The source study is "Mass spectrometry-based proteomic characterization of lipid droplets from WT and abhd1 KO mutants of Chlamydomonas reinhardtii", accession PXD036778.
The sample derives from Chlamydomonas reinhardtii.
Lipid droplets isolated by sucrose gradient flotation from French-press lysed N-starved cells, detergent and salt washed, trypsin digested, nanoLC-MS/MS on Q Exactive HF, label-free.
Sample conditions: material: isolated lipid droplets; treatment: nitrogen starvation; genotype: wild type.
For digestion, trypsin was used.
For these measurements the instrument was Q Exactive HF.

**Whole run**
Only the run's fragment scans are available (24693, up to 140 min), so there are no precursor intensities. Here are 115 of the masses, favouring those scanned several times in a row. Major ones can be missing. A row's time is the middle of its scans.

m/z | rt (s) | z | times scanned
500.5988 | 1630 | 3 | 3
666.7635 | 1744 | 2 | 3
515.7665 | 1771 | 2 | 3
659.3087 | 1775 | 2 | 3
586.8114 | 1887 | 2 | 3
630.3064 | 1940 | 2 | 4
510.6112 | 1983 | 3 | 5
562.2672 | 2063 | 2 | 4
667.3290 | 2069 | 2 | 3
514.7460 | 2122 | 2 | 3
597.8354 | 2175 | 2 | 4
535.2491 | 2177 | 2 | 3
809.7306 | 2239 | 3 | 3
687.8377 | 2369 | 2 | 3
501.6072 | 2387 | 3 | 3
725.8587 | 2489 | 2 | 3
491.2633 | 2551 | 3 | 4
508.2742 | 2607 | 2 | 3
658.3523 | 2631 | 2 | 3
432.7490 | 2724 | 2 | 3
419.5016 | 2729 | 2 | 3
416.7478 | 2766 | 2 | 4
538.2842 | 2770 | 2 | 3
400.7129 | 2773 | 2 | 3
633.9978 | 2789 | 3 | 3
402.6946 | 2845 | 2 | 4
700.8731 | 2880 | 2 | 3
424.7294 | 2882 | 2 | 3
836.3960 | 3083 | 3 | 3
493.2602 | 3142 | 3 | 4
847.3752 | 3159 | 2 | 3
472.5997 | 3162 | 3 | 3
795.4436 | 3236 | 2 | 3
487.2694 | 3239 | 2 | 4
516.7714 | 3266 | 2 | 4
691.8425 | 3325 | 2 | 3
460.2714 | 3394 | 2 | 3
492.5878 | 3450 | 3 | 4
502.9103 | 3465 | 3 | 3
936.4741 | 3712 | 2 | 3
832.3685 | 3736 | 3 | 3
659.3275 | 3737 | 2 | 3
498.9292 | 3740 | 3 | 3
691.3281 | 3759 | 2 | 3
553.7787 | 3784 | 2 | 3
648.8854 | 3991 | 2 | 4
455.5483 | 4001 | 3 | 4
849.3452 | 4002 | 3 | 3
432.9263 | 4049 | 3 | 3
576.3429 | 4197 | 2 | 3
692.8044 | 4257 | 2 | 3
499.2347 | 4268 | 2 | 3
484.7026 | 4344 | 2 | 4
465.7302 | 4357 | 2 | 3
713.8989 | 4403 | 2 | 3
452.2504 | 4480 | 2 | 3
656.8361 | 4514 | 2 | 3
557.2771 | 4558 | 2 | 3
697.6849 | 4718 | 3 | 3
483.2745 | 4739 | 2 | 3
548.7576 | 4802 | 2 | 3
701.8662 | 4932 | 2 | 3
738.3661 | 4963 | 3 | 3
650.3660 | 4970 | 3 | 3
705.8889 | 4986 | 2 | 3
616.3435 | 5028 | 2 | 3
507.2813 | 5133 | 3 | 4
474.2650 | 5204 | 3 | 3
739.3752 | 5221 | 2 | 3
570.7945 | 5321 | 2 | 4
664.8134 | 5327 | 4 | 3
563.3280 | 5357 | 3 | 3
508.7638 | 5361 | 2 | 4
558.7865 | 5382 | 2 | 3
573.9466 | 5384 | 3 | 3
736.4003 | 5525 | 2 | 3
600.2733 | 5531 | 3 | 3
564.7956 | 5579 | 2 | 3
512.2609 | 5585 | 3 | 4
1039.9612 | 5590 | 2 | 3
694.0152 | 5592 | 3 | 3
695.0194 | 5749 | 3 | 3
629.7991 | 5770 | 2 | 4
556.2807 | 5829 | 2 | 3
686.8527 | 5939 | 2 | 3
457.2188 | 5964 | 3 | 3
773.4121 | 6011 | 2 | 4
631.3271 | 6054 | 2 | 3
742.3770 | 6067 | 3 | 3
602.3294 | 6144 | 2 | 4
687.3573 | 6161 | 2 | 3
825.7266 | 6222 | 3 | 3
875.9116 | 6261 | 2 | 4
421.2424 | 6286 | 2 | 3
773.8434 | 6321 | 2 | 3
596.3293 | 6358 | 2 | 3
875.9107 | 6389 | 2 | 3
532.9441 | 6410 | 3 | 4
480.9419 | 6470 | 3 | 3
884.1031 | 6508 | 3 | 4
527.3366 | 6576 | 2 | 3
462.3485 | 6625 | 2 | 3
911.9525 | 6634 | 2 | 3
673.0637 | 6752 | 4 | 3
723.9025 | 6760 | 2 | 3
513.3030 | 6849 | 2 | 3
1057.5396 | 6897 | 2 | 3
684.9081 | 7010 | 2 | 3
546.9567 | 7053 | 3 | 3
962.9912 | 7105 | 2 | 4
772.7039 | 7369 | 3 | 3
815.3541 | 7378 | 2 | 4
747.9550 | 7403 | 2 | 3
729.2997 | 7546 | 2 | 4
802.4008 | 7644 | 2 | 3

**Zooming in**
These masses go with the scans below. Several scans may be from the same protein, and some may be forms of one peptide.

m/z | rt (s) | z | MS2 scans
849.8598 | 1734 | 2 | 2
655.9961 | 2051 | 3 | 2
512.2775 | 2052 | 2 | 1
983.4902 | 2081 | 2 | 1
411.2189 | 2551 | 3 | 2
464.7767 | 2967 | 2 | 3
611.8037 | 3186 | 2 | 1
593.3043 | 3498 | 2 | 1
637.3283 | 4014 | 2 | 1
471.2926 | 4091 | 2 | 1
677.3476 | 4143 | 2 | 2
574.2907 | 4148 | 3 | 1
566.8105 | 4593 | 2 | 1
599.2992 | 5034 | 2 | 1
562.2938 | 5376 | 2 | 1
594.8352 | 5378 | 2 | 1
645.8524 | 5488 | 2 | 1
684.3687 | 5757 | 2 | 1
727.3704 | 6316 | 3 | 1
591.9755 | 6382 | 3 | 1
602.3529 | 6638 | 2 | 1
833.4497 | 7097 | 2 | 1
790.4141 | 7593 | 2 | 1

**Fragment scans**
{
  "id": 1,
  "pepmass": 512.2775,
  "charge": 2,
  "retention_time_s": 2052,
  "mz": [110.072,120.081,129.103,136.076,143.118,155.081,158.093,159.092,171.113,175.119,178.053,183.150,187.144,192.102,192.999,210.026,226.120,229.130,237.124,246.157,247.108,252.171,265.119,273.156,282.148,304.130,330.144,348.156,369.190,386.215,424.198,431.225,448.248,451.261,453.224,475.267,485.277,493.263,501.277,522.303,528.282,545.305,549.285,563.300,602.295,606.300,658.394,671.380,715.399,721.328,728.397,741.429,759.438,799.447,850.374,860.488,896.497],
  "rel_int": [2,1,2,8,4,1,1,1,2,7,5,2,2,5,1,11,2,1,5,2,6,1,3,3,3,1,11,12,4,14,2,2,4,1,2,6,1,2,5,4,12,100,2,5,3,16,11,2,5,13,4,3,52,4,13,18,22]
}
Fragment assignments: 175.12 y1 +R; 246.16 y2 +A; 448.25 y4 +TT; 545.31 y5 +P; 273.16 y5²⁺; 658.39 y6 +I; 759.44 y7 +T; 860.49 y8 +T; 265.12 b2 +YT; 158.09 y1-NH3; 229.13 y2-NH3; 431.23 y4-NH3; 528.28 y5-NH3; 741.43 y7-H2O; 247.11 b2-H2O; 348.16 b3-H2O; 237.12 a2; 136.08 Y immonium
Proposed peptide: YTTIPTTAR (99%)

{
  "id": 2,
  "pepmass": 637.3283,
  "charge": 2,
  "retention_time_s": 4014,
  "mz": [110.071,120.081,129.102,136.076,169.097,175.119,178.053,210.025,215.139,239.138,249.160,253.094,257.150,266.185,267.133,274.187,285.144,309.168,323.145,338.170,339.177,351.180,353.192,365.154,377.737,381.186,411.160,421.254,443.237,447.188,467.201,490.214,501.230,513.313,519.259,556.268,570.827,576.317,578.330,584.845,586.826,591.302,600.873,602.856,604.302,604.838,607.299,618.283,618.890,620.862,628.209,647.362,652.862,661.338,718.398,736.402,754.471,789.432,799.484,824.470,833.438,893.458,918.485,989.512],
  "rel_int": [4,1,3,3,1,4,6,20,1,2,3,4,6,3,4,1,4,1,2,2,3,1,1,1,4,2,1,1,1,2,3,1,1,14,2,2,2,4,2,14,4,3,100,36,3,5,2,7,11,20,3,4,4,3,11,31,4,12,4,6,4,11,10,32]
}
Fragment assignments: 576.32 y4; 647.36 y5 +A; 718.40 y6 +A; 789.43 y7 +A; 918.49 y8 +E; 989.51 y9 +A; 285.14 b2 +[Acetyl]-EL; 556.27 b5 +AEA; 129.10 y1-H2O; 267.13 b2-H2O; 338.17 b3-H2O; 257.15 a2
Proposed peptide: [Acetyl]-ELAEAAASWRK (80%)

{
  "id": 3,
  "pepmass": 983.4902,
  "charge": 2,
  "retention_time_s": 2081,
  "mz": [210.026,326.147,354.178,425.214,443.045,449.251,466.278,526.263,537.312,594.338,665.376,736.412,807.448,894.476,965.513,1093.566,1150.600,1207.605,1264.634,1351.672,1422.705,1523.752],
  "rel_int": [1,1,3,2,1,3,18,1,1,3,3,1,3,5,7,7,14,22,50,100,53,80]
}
Fragment assignments: 466.28 y4; 537.31 y5 +A; 594.34 y6 +G; 665.38 y7 +A; 736.41 y8 +A; 807.45 y9 +A; 894.48 y10 +S; 965.51 y11 +A; 1093.57 y13 +GA; 1150.60 y14 +G; 1207.61 y15 +G; 1264.63 y16 +G; 1351.67 y17 +S; 1422.71 y18 +A; 1523.75 y19 +T; 449.25 y4-NH3; 326.15 b5-H2O; 425.21 b6-H2O; 526.26 b7-H2O
Proposed peptide: AGGASVTASGGGGAASAAAGAPPPR (99%)

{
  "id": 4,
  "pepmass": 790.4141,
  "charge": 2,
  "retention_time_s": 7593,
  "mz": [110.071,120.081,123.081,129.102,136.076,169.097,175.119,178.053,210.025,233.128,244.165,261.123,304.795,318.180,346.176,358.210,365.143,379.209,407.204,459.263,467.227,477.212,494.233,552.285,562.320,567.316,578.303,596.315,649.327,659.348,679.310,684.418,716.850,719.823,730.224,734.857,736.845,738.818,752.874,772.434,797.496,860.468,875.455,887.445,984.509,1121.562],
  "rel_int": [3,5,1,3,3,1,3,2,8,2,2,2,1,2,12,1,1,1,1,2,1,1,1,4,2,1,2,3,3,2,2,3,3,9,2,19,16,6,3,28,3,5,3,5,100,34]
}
Fragment assignments: 175.12 y1 +R; 659.35 y7; 772.43 y8 +L; 887.45 y9 +D; 984.51 y10 +P; 1121.56 y11 +H; 346.18 b3 +[Formyl]-VAF; 459.26 b4 +I; 596.32 b5 +H; 552.29 y11-H2O²⁺; 578.30 b5-H2O; 318.18 a3; 110.07 H immonium; 120.08 F immonium
Proposed peptide: [Formyl]-VAFIHPDLGLGGAER (85%)

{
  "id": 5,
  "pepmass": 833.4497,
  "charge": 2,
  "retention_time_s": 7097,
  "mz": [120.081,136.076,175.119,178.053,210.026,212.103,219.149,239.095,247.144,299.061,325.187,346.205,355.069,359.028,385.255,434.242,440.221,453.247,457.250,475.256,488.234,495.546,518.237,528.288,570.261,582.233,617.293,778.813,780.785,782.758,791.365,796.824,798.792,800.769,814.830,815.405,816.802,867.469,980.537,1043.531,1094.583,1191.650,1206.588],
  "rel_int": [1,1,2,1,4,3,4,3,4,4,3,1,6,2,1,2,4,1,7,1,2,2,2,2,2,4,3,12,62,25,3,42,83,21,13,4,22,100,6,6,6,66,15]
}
Fragment assignments: 175.12 y1 +R; 457.25 y4 +PGQ; 528.29 y5 +A; 867.47 y8 +PEL; 434.24 y8²⁺; 1094.58 y10 +NL; 1191.65 y11 +P; 247.14 b2 +VF; 475.26 b4 +LD; 440.22 y4-NH3; 219.15 a2; 325.19 internal PNL; 120.08 F immonium
Proposed peptide: VFLDPNLPELAPGQR (99%)

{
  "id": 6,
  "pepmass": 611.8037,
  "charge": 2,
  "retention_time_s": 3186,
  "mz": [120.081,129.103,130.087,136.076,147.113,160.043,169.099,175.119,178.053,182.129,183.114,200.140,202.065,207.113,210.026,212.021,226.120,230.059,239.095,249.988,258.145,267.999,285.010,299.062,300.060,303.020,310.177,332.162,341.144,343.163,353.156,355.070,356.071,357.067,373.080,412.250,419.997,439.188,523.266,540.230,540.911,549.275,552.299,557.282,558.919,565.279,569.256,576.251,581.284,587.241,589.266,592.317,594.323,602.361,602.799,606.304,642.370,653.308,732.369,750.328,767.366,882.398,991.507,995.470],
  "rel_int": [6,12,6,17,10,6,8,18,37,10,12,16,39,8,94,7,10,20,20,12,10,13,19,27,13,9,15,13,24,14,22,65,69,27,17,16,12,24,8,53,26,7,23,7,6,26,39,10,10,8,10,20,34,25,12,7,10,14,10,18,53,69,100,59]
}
Fragment assignments: 147.11 y1 +K; 439.19 y3 +M[Dioxidation]E; 540.23 y4 +T; 653.31 y5 +L; 767.37 y6 +N; 882.40 y7 +D; 995.47 y8 +L; 129.10 y1-H2O; 130.09 y1-NH3; 258.15 y2-H2O; 750.33 y6-NH3; 200.14 a2; 602.80 precursor-H2O²⁺; 343.16 internal LDN
Proposed peptide: QVLDNLTM[Dioxidation]EK (90%)

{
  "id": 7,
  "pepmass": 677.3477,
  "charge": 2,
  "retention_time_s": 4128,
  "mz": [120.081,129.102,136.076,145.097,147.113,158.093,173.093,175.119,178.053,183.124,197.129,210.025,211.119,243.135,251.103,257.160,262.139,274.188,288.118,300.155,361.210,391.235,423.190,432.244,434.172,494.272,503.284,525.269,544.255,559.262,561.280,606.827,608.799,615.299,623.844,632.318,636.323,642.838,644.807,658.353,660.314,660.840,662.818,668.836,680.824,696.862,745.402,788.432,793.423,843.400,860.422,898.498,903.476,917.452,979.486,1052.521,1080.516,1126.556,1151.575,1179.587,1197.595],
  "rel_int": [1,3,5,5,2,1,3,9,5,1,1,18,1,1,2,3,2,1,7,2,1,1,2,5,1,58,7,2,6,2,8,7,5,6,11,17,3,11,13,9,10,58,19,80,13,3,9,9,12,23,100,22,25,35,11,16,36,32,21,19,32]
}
Fragment assignments: 175.12 y1 +R; 274.19 y2 +V; 494.27 y4 +GY; 793.42 y7 +ALD; 979.49 y9 +GE; 1126.56 y10 +F; 1197.60 y11 +A; 561.28 b5; 632.32 b6 +A; 745.40 b7 +L; 860.42 b8 +D; 917.45 b9 +G; 1080.52 b10 +Y; 1179.59 b11 +V; 158.09 y1-NH3; 257.16 y2-NH3; 211.12 b2-NH3; 544.26 b5-NH3; 843.40 b8-NH3; 1052.52 a10; 668.84 precursor-NH3²⁺; 300.16 internal ALD; 120.08 F immonium; 136.08 Y immonium
Proposed peptide: RAFGEALDGYVR (99%)
Likely interfering peptide: TADYGTLEAAVDK, charge 2, m/z 677.33; its peaks: 147.11 y1; 173.09 b2; 262.14 y2; 288.12 b3; 361.21 y3; 432.24 y4; 503.28 y5; 903.48 y9

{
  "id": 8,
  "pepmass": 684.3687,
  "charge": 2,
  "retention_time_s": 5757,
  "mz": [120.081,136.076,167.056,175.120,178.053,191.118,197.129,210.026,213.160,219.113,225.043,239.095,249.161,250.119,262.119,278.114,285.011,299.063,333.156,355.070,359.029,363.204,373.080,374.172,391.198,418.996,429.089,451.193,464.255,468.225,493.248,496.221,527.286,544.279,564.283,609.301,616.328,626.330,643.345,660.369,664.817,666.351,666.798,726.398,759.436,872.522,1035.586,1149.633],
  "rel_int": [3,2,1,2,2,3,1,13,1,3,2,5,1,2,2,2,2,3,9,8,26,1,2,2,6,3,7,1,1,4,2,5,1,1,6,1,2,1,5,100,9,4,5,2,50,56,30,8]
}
Fragment assignments: 175.12 y1 +R; 363.20 y3 +TS; 660.37 y6 +PVT; 759.44 y7 +V; 872.52 y8 +L; 1035.59 y9 +Y; 1149.63 y10 +N; 219.11 b2 +AF; 333.16 b3 +N; 496.22 b4 +Y; 609.30 b5 +L; 643.35 y6-NH3; 191.12 a2; 468.23 a4; 197.13 internal VP; 213.16 internal LV; 250.12 internal NY-CO; 262.12 internal FN; 278.11 internal NY; 391.20 internal NYL; 120.08 F immonium; 136.08 Y immonium
Proposed peptide: AFNYLVPVTTSR (99%)

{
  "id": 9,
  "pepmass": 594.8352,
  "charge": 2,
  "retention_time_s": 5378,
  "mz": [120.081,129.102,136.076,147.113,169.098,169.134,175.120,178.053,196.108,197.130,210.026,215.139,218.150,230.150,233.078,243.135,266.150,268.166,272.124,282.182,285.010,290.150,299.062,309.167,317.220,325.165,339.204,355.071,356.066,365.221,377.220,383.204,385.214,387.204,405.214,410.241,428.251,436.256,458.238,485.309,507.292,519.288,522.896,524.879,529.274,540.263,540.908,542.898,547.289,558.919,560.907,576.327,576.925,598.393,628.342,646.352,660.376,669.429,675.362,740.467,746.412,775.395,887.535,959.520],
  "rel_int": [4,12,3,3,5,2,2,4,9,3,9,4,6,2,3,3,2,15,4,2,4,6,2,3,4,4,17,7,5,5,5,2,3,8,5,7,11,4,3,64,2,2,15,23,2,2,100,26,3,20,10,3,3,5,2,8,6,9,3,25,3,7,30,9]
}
Fragment assignments: none
Proposed peptide: no confident match

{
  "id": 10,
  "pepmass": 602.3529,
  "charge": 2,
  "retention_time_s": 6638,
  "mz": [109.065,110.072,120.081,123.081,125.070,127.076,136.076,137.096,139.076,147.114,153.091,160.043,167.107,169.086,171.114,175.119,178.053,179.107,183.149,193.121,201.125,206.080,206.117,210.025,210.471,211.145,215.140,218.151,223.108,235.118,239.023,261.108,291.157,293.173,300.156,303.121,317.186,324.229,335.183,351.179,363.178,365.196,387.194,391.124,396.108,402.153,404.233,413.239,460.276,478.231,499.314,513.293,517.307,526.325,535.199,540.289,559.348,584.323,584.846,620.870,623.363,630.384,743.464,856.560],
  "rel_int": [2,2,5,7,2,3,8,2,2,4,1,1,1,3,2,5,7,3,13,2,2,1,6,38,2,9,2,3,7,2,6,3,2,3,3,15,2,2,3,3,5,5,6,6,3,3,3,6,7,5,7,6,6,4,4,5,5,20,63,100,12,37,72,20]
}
Fragment assignments: 147.11 y1 +K; 218.15 y2 +A; 460.28 y4 +EL; 559.35 y5 +V; 630.38 y6 +A; 743.46 y7 +L; 856.56 y8 +L; 201.13 y2-NH3; 223.11 a2; 300.16 internal AVE; 324.23 internal PLL; 413.24 internal LAVE; 136.08 Y immonium
Proposed peptide: YSPLLAVELAK (99%)

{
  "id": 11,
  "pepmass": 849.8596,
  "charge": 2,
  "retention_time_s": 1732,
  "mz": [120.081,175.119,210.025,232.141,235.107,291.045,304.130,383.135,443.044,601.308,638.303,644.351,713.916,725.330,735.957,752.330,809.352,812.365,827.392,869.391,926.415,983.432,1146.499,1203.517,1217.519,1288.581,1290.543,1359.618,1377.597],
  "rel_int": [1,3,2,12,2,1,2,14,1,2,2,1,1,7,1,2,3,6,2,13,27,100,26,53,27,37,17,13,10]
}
Fragment assignments: 175.12 y1 +R; 232.14 y2 +G; 383.14 y3 +C[Trioxidation]; 638.30 y5 +RV; 725.33 y6 +S; 812.37 y7 +S; 869.39 y8 +G; 926.42 y9 +G; 983.43 y10 +G; 1146.50 y11 +Y; 1203.52 y12 +G; 1290.54 y13 +S; 1377.60 y14 +S; 235.11 b2 +FS; 1217.52 b13; 304.13 b3-H2O; 120.08 F immonium
Proposed peptide: FSSSSGYGGGSSRVC[Trioxidation]GR (90%)

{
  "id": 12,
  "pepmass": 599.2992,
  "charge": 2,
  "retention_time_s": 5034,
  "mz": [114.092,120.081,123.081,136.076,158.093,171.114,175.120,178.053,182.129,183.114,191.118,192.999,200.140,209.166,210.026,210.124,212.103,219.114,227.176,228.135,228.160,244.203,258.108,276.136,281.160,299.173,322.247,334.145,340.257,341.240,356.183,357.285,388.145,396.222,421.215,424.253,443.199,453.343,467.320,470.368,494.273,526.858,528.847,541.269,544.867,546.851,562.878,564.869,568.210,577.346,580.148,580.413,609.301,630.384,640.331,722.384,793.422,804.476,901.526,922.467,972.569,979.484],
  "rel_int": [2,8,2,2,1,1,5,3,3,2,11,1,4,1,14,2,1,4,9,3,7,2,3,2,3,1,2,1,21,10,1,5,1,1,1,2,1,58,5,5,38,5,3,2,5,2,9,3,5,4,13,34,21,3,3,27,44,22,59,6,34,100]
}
Relative to scan 7, this peptide measures about 156.10 Da lighter. The peaks in common include that scan's y1, y4, y7 and y9.
Fragment assignments: 175.12 y1 +R; 494.27 y4 +GYV; 609.30 y5 +D; 722.38 y6 +L; 793.42 y7 +A; 922.47 y8 +E; 979.48 y9 +G; 219.11 b2 +AF; 276.14 b3 +G; 158.09 y1-NH3; 191.12 a2; 258.11 internal GEA; 120.08 F immonium; 136.08 Y immonium
Proposed peptide: AFGEALDGYVR (99%)

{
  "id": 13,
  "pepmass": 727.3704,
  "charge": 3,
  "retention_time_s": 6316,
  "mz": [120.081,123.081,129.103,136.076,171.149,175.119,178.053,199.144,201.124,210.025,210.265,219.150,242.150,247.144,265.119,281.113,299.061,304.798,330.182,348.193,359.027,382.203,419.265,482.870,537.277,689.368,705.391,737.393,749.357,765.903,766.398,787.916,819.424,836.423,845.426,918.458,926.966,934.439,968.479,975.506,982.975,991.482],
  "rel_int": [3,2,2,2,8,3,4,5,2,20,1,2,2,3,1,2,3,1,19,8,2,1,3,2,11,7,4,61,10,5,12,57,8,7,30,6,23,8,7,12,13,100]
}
Fragment assignments: 175.12 y1 +R; 537.28 y5; 749.36 y7 +PD; 737.39 y14²⁺; 787.92 y15²⁺ +T; 845.43 y16²⁺ +D; 926.97 y17²⁺ +Y; 991.48 y18²⁺ +E; 199.14 b2 +VV; 836.42 y16-H2O²⁺; 982.98 y18-NH3²⁺; 171.15 a2; 201.12 internal LS; 120.08 F immonium; 136.08 Y immonium
Proposed peptide: VVEYDTPSALLSRPDSAFGR (90%)

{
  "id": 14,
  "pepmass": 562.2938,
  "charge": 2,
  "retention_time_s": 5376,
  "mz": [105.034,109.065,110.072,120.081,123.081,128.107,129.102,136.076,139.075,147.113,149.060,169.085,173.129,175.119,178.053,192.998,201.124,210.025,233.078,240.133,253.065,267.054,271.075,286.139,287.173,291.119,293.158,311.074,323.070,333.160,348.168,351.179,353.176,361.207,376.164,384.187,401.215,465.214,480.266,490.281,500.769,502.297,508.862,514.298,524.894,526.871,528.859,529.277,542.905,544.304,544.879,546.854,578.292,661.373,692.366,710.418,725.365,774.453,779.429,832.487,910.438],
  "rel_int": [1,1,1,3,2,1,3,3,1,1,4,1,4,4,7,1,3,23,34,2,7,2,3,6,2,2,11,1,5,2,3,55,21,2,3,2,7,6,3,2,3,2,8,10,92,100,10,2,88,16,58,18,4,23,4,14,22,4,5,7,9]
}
Fragment assignments: 147.11 y1 +K; 465.21 y4 +NM[Oxidation]G; 578.29 y5 +L; 725.37 y6 +F; 286.14 b3 +GDI; 129.10 y1-H2O; 287.17 y3-CH4SO; 333.16 y3-H2O; 401.22 y4-CH4SO; 514.30 y5-CH4SO; 774.45 y7-CH4SO; 120.08 F immonium
Proposed peptide: GDILFLNM[Oxidation]GK (90%)

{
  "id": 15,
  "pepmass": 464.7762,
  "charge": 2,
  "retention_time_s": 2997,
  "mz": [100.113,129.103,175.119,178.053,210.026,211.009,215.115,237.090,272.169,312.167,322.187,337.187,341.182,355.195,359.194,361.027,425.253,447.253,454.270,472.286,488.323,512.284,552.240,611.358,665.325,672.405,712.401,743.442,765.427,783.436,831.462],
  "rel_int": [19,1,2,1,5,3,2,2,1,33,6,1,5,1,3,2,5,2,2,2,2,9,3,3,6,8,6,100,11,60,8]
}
Fragment assignments: none
Proposed peptide: unidentified

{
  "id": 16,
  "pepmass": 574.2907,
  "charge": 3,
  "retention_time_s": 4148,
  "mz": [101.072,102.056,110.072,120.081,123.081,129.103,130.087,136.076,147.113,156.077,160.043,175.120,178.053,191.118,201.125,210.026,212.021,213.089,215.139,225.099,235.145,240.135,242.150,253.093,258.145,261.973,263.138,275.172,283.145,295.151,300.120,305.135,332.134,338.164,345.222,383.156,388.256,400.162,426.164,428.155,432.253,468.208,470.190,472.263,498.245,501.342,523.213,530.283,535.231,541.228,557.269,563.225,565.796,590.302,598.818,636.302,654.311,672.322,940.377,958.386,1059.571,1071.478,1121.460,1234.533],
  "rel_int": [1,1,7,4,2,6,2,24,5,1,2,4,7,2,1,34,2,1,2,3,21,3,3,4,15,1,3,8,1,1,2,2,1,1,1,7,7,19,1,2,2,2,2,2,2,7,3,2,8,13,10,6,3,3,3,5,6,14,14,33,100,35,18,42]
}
Fragment assignments: 147.11 y1 +K; 275.17 y2 +Q; 388.26 y3 +I; 501.34 y4 +L; 1059.57 y10; 530.28 y10²⁺; 598.82 y11²⁺ +H; 263.14 b2 +VY; 129.10 y1-H2O; 130.09 y1-NH3; 258.15 y2-NH3; 590.30 y11-NH3²⁺; 235.15 a2; 300.12 internal PDS; 400.16 internal FDH; 426.16 internal YFD; 563.23 internal YFDH; 101.07 Q immonium; 110.07 H immonium; 120.08 F immonium; 136.08 Y immonium
Proposed peptide: VYFDHPDSTSALIQK (99%)

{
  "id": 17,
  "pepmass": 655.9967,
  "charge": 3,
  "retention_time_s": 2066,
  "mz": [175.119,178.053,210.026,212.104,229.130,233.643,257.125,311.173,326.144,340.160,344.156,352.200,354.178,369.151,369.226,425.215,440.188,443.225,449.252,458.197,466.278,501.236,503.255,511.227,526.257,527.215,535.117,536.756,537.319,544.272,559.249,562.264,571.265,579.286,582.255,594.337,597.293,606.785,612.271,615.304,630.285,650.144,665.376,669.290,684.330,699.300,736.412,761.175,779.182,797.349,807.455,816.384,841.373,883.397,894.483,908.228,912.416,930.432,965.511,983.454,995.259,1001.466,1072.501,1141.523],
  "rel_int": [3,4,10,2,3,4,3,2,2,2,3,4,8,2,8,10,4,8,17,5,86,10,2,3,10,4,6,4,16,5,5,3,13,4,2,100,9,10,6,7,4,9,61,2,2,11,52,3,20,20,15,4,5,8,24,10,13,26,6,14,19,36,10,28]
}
Same neutral mass as scan 3, at another charge and at about the same time. The peaks in common include that scan's y4, y5, y6, y7, y8, y9, y10 and y11.
Fragment assignments: 175.12 y1 +R; 369.23 y3 +PP; 466.28 y4 +P; 233.64 y4²⁺; 537.32 y5 +A; 594.34 y6 +G; 665.38 y7 +A; 736.41 y8 +A; 807.46 y9 +A; 894.48 y10 +S; 965.51 y11 +A; 257.13 b4; 344.16 b5 +S; 443.23 b6 +V; 544.27 b7 +T; 615.30 b8 +A; 816.38 b11 +SGG; 930.43 b13 +GG; 1001.47 b14 +A; 1072.50 b15 +A; 352.20 y3-NH3; 449.25 y4-NH3; 326.14 b5-H2O; 425.22 b6-H2O; 526.26 b7-H2O; 597.29 b8-H2O; 684.33 b9-H2O; 912.42 b13-H2O; 983.45 b14-H2O; 1141.52 b16-H2O; 229.13 a4
Proposed peptide: AGGASVTASGGGGAASAAAGAPPPR (99%)

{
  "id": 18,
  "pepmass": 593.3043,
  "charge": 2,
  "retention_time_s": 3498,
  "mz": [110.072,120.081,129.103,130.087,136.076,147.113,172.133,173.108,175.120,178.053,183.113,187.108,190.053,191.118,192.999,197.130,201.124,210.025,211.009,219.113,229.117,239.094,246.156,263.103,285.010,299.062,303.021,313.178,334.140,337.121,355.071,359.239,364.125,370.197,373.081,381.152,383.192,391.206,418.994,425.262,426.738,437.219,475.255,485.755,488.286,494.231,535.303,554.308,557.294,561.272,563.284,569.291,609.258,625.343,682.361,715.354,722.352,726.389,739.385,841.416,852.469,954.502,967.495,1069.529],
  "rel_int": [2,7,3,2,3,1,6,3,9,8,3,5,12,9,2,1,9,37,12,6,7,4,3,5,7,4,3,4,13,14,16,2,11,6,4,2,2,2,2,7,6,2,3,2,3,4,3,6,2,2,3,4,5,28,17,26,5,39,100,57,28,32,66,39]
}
Fragment assignments: 175.12 y1 +R; 246.16 y2 +A; 359.24 y3 +I; 488.29 y4 +E; 625.34 y5 +H; 313.18 y5²⁺; 682.36 y6 +G; 739.39 y7 +G; 370.20 y7²⁺; 852.47 y8 +L; 426.74 y8²⁺; 967.50 y9 +D; 219.11 b2 +AF; 334.14 b3 +D; 561.27 b6 +LGG; 722.35 y7-NH3; 191.12 a2; 263.10 internal FD; 381.15 internal GGHE; 110.07 H immonium; 120.08 F immonium
Proposed peptide: AFDLGGHEIAR (99%)
Likely interfering peptide: IDLDTAEHLR, charge 2, m/z 591.81; its peaks: 229.12 b2; 425.26 y3; 554.31 y4; 726.39 y6; 841.42 y7; 954.50 y8; 1069.53 y9

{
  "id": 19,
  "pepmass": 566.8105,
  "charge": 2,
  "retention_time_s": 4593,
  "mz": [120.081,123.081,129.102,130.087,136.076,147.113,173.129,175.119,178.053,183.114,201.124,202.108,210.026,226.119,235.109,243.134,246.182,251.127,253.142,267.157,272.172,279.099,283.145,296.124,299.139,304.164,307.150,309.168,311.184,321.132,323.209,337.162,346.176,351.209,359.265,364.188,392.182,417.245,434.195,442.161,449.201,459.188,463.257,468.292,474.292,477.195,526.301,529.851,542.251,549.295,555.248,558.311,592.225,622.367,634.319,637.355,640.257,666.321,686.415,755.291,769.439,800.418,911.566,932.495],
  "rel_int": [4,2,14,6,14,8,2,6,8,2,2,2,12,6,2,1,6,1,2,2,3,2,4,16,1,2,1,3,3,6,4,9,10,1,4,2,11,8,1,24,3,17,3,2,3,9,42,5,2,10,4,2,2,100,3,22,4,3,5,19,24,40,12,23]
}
Fragment assignments: 175.12 y1 +R; 272.17 y2 +P; 468.29 y4 +PV; 622.37 y6 +PG; 769.44 y7 +F; 932.50 y8 +Y; 201.12 b2 +VT; 364.19 b3 +Y; 183.11 b2-H2O; 346.18 b3-H2O; 173.13 a2; 120.08 F immonium; 136.08 Y immonium
Proposed peptide: VTYFPGPVPR (99%)

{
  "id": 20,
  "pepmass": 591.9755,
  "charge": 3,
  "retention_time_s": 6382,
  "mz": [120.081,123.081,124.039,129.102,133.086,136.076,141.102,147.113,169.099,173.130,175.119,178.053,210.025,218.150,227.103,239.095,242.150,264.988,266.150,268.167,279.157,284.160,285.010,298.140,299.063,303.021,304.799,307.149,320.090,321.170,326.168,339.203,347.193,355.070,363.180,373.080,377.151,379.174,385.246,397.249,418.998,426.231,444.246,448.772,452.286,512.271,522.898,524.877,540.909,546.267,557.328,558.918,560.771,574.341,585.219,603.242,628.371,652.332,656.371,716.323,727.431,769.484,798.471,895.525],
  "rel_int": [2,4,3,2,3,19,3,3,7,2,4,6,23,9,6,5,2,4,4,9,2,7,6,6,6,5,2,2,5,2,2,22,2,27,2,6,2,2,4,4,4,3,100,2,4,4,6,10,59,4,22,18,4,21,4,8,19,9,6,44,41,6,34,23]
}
Fragment assignments: 147.11 y1 +K; 218.15 y2 +A; 347.19 y3 +E; 444.25 y4 +P; 557.33 y5 +I; 628.37 y6 +A; 727.43 y7 +V; 798.47 y8 +A; 895.53 y9 +P; 320.09 b3 +GM[Oxidation]D; 603.24 b6 +PSV; 716.32 b7 +L; 129.10 y1-H2O; 426.23 y4-H2O; 652.33 b7-CH4SO; 141.10 internal PA-CO; 169.10 internal PA; 227.10 internal PE; 242.15 internal AVA; 266.15 internal PSV-H2O; 268.17 internal PAV; 284.16 internal PSV; 298.14 internal PEA; 339.20 internal PAVA; 452.29 internal PAVAI; 136.08 Y immonium
Proposed peptide: GM[Oxidation]DPSVLYPAVAIPEAK (99%)

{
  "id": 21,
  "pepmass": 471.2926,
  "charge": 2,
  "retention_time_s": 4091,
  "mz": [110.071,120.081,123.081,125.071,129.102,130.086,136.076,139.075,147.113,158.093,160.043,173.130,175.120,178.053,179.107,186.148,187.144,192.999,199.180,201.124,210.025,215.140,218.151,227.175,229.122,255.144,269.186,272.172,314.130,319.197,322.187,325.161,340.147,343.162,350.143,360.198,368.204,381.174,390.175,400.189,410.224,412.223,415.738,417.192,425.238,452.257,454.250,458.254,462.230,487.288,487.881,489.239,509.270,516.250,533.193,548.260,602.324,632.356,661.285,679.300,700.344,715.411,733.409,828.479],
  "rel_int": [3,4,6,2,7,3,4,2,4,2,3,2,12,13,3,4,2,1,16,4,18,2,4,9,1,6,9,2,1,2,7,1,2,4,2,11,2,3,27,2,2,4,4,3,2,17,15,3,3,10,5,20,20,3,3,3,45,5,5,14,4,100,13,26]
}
Fragment assignments: 175.12 y1 +R; 360.20 y3 +QG; 489.24 y4 +E; 602.32 y5 +L; 715.41 y6 +L; 828.48 y7 +L; 227.18 b2 +IL; 158.09 y1-NH3; 199.18 a2
Proposed peptide: ILLLEQGR (98%)

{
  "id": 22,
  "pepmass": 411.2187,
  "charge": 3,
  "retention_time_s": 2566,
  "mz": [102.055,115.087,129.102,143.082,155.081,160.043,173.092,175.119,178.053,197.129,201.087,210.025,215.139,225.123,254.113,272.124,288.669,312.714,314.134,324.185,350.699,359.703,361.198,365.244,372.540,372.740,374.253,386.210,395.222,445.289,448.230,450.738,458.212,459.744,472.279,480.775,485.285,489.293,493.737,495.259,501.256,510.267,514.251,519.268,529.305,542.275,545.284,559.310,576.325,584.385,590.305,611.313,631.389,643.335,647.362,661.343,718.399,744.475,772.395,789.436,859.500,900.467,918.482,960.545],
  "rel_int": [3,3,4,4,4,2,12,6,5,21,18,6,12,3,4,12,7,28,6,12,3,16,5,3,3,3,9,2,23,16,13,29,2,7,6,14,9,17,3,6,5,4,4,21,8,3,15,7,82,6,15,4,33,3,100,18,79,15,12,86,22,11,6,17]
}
Fragment assignments: 489.29 y3 +WRK; 576.33 y4 +S; 288.67 y4²⁺; 647.36 y5 +A; 324.19 y5²⁺; 718.40 y6 +A; 359.70 y6²⁺; 789.44 y7 +A; 395.22 y7²⁺; 918.48 y8 +E; 459.74 y8²⁺; 495.26 y9²⁺ +A; 514.25 b5; 129.10 y1-H2O; 350.70 y6-H2O²⁺; 900.47 y8-H2O; 450.74 y8-H2O²⁺; 225.12 b2-H2O; 102.06 a1; 215.14 a2; 115.09 internal AA-CO; 143.08 internal AA; 173.09 internal AE-CO; 201.09 internal AE; 254.11 internal AEA-H2O; 272.12 internal AEA; 501.26 internal ASWR
Proposed peptide: ELAEAAASWRK (99%)

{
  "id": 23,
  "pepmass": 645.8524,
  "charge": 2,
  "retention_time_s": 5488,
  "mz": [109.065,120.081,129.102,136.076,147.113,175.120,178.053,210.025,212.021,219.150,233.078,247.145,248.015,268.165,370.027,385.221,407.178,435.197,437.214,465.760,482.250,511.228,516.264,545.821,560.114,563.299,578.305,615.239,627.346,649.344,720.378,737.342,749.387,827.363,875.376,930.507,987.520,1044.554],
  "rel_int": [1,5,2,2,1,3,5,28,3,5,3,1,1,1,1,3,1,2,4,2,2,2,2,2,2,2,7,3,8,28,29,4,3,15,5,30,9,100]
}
Fragment assignments: 175.12 y1 +R; 578.31 y5; 649.34 y6 +A; 720.38 y7 +A; 930.51 y9 +PL; 465.76 y9²⁺; 987.52 y10 +G; 1044.55 y11 +G; 247.15 b2 +VF; 219.15 a2; 268.17 internal GPL; 120.08 F immonium
Proposed peptide: VFGGPLAAQGAFR (99%)

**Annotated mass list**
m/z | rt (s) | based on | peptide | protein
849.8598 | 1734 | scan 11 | FSSSSGYGGGSSRVC[Trioxidation]GR | KRT9 of Homo sapiens (or a close relative), a contaminant
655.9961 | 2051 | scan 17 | AGGASVTASGGGGAASAAAGAPPPR | Alpha-1,3/1,6-mannosyltransferase ALG2 (A0A2K3E1V4)
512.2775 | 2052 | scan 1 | YTTIPTTAR | Mitochondrial carrier protein (A0A2K3DQJ3)
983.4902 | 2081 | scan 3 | AGGASVTASGGGGAASAAAGAPPPR | Alpha-1,3/1,6-mannosyltransferase ALG2 (A0A2K3E1V4)
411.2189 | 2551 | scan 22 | ELAEAAASWRK | Alpha-1,3/1,6-mannosyltransferase ALG2 (A0A2K3E1V4)
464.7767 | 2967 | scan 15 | unknown | -
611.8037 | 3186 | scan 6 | QVLDNLTM[Dioxidation]EK | KRT9 of Homo sapiens (or a close relative), a contaminant
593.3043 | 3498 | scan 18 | AFDLGGHEIAR | Uncharacterized protein (A8JC30)
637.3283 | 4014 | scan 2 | [Acetyl]-ELAEAAASWRK (uncertain) | Alpha-1,3/1,6-mannosyltransferase ALG2 (A0A2K3E1V4), if the peptide is right
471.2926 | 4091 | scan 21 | ILLLEQGR | Uncharacterized protein (A0A2K3DUU4)
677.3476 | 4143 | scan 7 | RAFGEALDGYVR | Alpha-1,3/1,6-mannosyltransferase ALG2 (A0A2K3E1V4)
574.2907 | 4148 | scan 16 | VYFDHPDSTSALIQK | Golgi apparatus protein 1 (A8JFZ2)
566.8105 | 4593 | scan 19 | VTYFPGPVPR | Cytochrome P450 (A0A2K3CR11)
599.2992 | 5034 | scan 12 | AFGEALDGYVR | Alpha-1,3/1,6-mannosyltransferase ALG2 (A0A2K3E1V4)
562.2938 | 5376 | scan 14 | GDILFLNM[Oxidation]GK | Signal peptidase complex catalytic subunit SEC11 (A0A2K3DFC2)
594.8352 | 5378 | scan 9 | unknown | -
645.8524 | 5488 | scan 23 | VFGGPLAAQGAFR | Acyl-CoA dehydrogenase (A0A2K3CVE5)
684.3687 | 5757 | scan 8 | AFNYLVPVTTSR | DUF676 domain-containing protein (A0A2K3CXK5)
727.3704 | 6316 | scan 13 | VVEYDTPSALLSRPDSAFGR | Uncharacterized protein (A0A2K3DUU4)
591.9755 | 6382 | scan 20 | GM[Oxidation]DPSVLYPAVAIPEAK | Alpha-1,3/1,6-mannosyltransferase ALG2 (A0A2K3E1V4)
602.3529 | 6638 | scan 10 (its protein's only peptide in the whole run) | YSPLLAVELAK | Peroxisomal membrane protein PEX16 (A0A2K3D7Y2) (rests on one peptide)
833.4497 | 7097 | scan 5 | VFLDPNLPELAPGQR | Acyl-CoA dehydrogenase (A0A2K3CVE5)
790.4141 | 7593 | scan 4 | [Formyl]-VAFIHPDLGLGGAER | Alpha-1,3/1,6-mannosyltransferase ALG2 (A0A2K3E1V4)

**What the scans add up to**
- Scans 3, 4, 7, 12, 17, 20 and 22: 6 peptides of Alpha-1,3/1,6-mannosyltransferase ALG2 (CHLRE_02g095147v5, A0A2K3E1V4). These scans cover residues 9-23, 194-221, 264-288 and 437-448 of its 471 residues. Scan 2 may belong here too.
- Scans 5 and 23: 2 peptides of Acyl-CoA dehydrogenase (CHLRE_16g675850v5, A0A2K3CVE5). These scans cover residues 129-143 and 836-848 of its 979 residues.
- Scans 6 and 11: 2 peptides of Keratin, type I cytoskeletal 9 (KRT9, P35527, Homo sapiens), a common contaminant. These scans cover residues 47-63 and 262-271 of its 623 residues.
- Scans 13 and 21: 2 peptides of Uncharacterized protein (CHLRE_04g228650v5, A0A2K3DUU4). These scans cover residues 1636-1663 of its 1982 residues.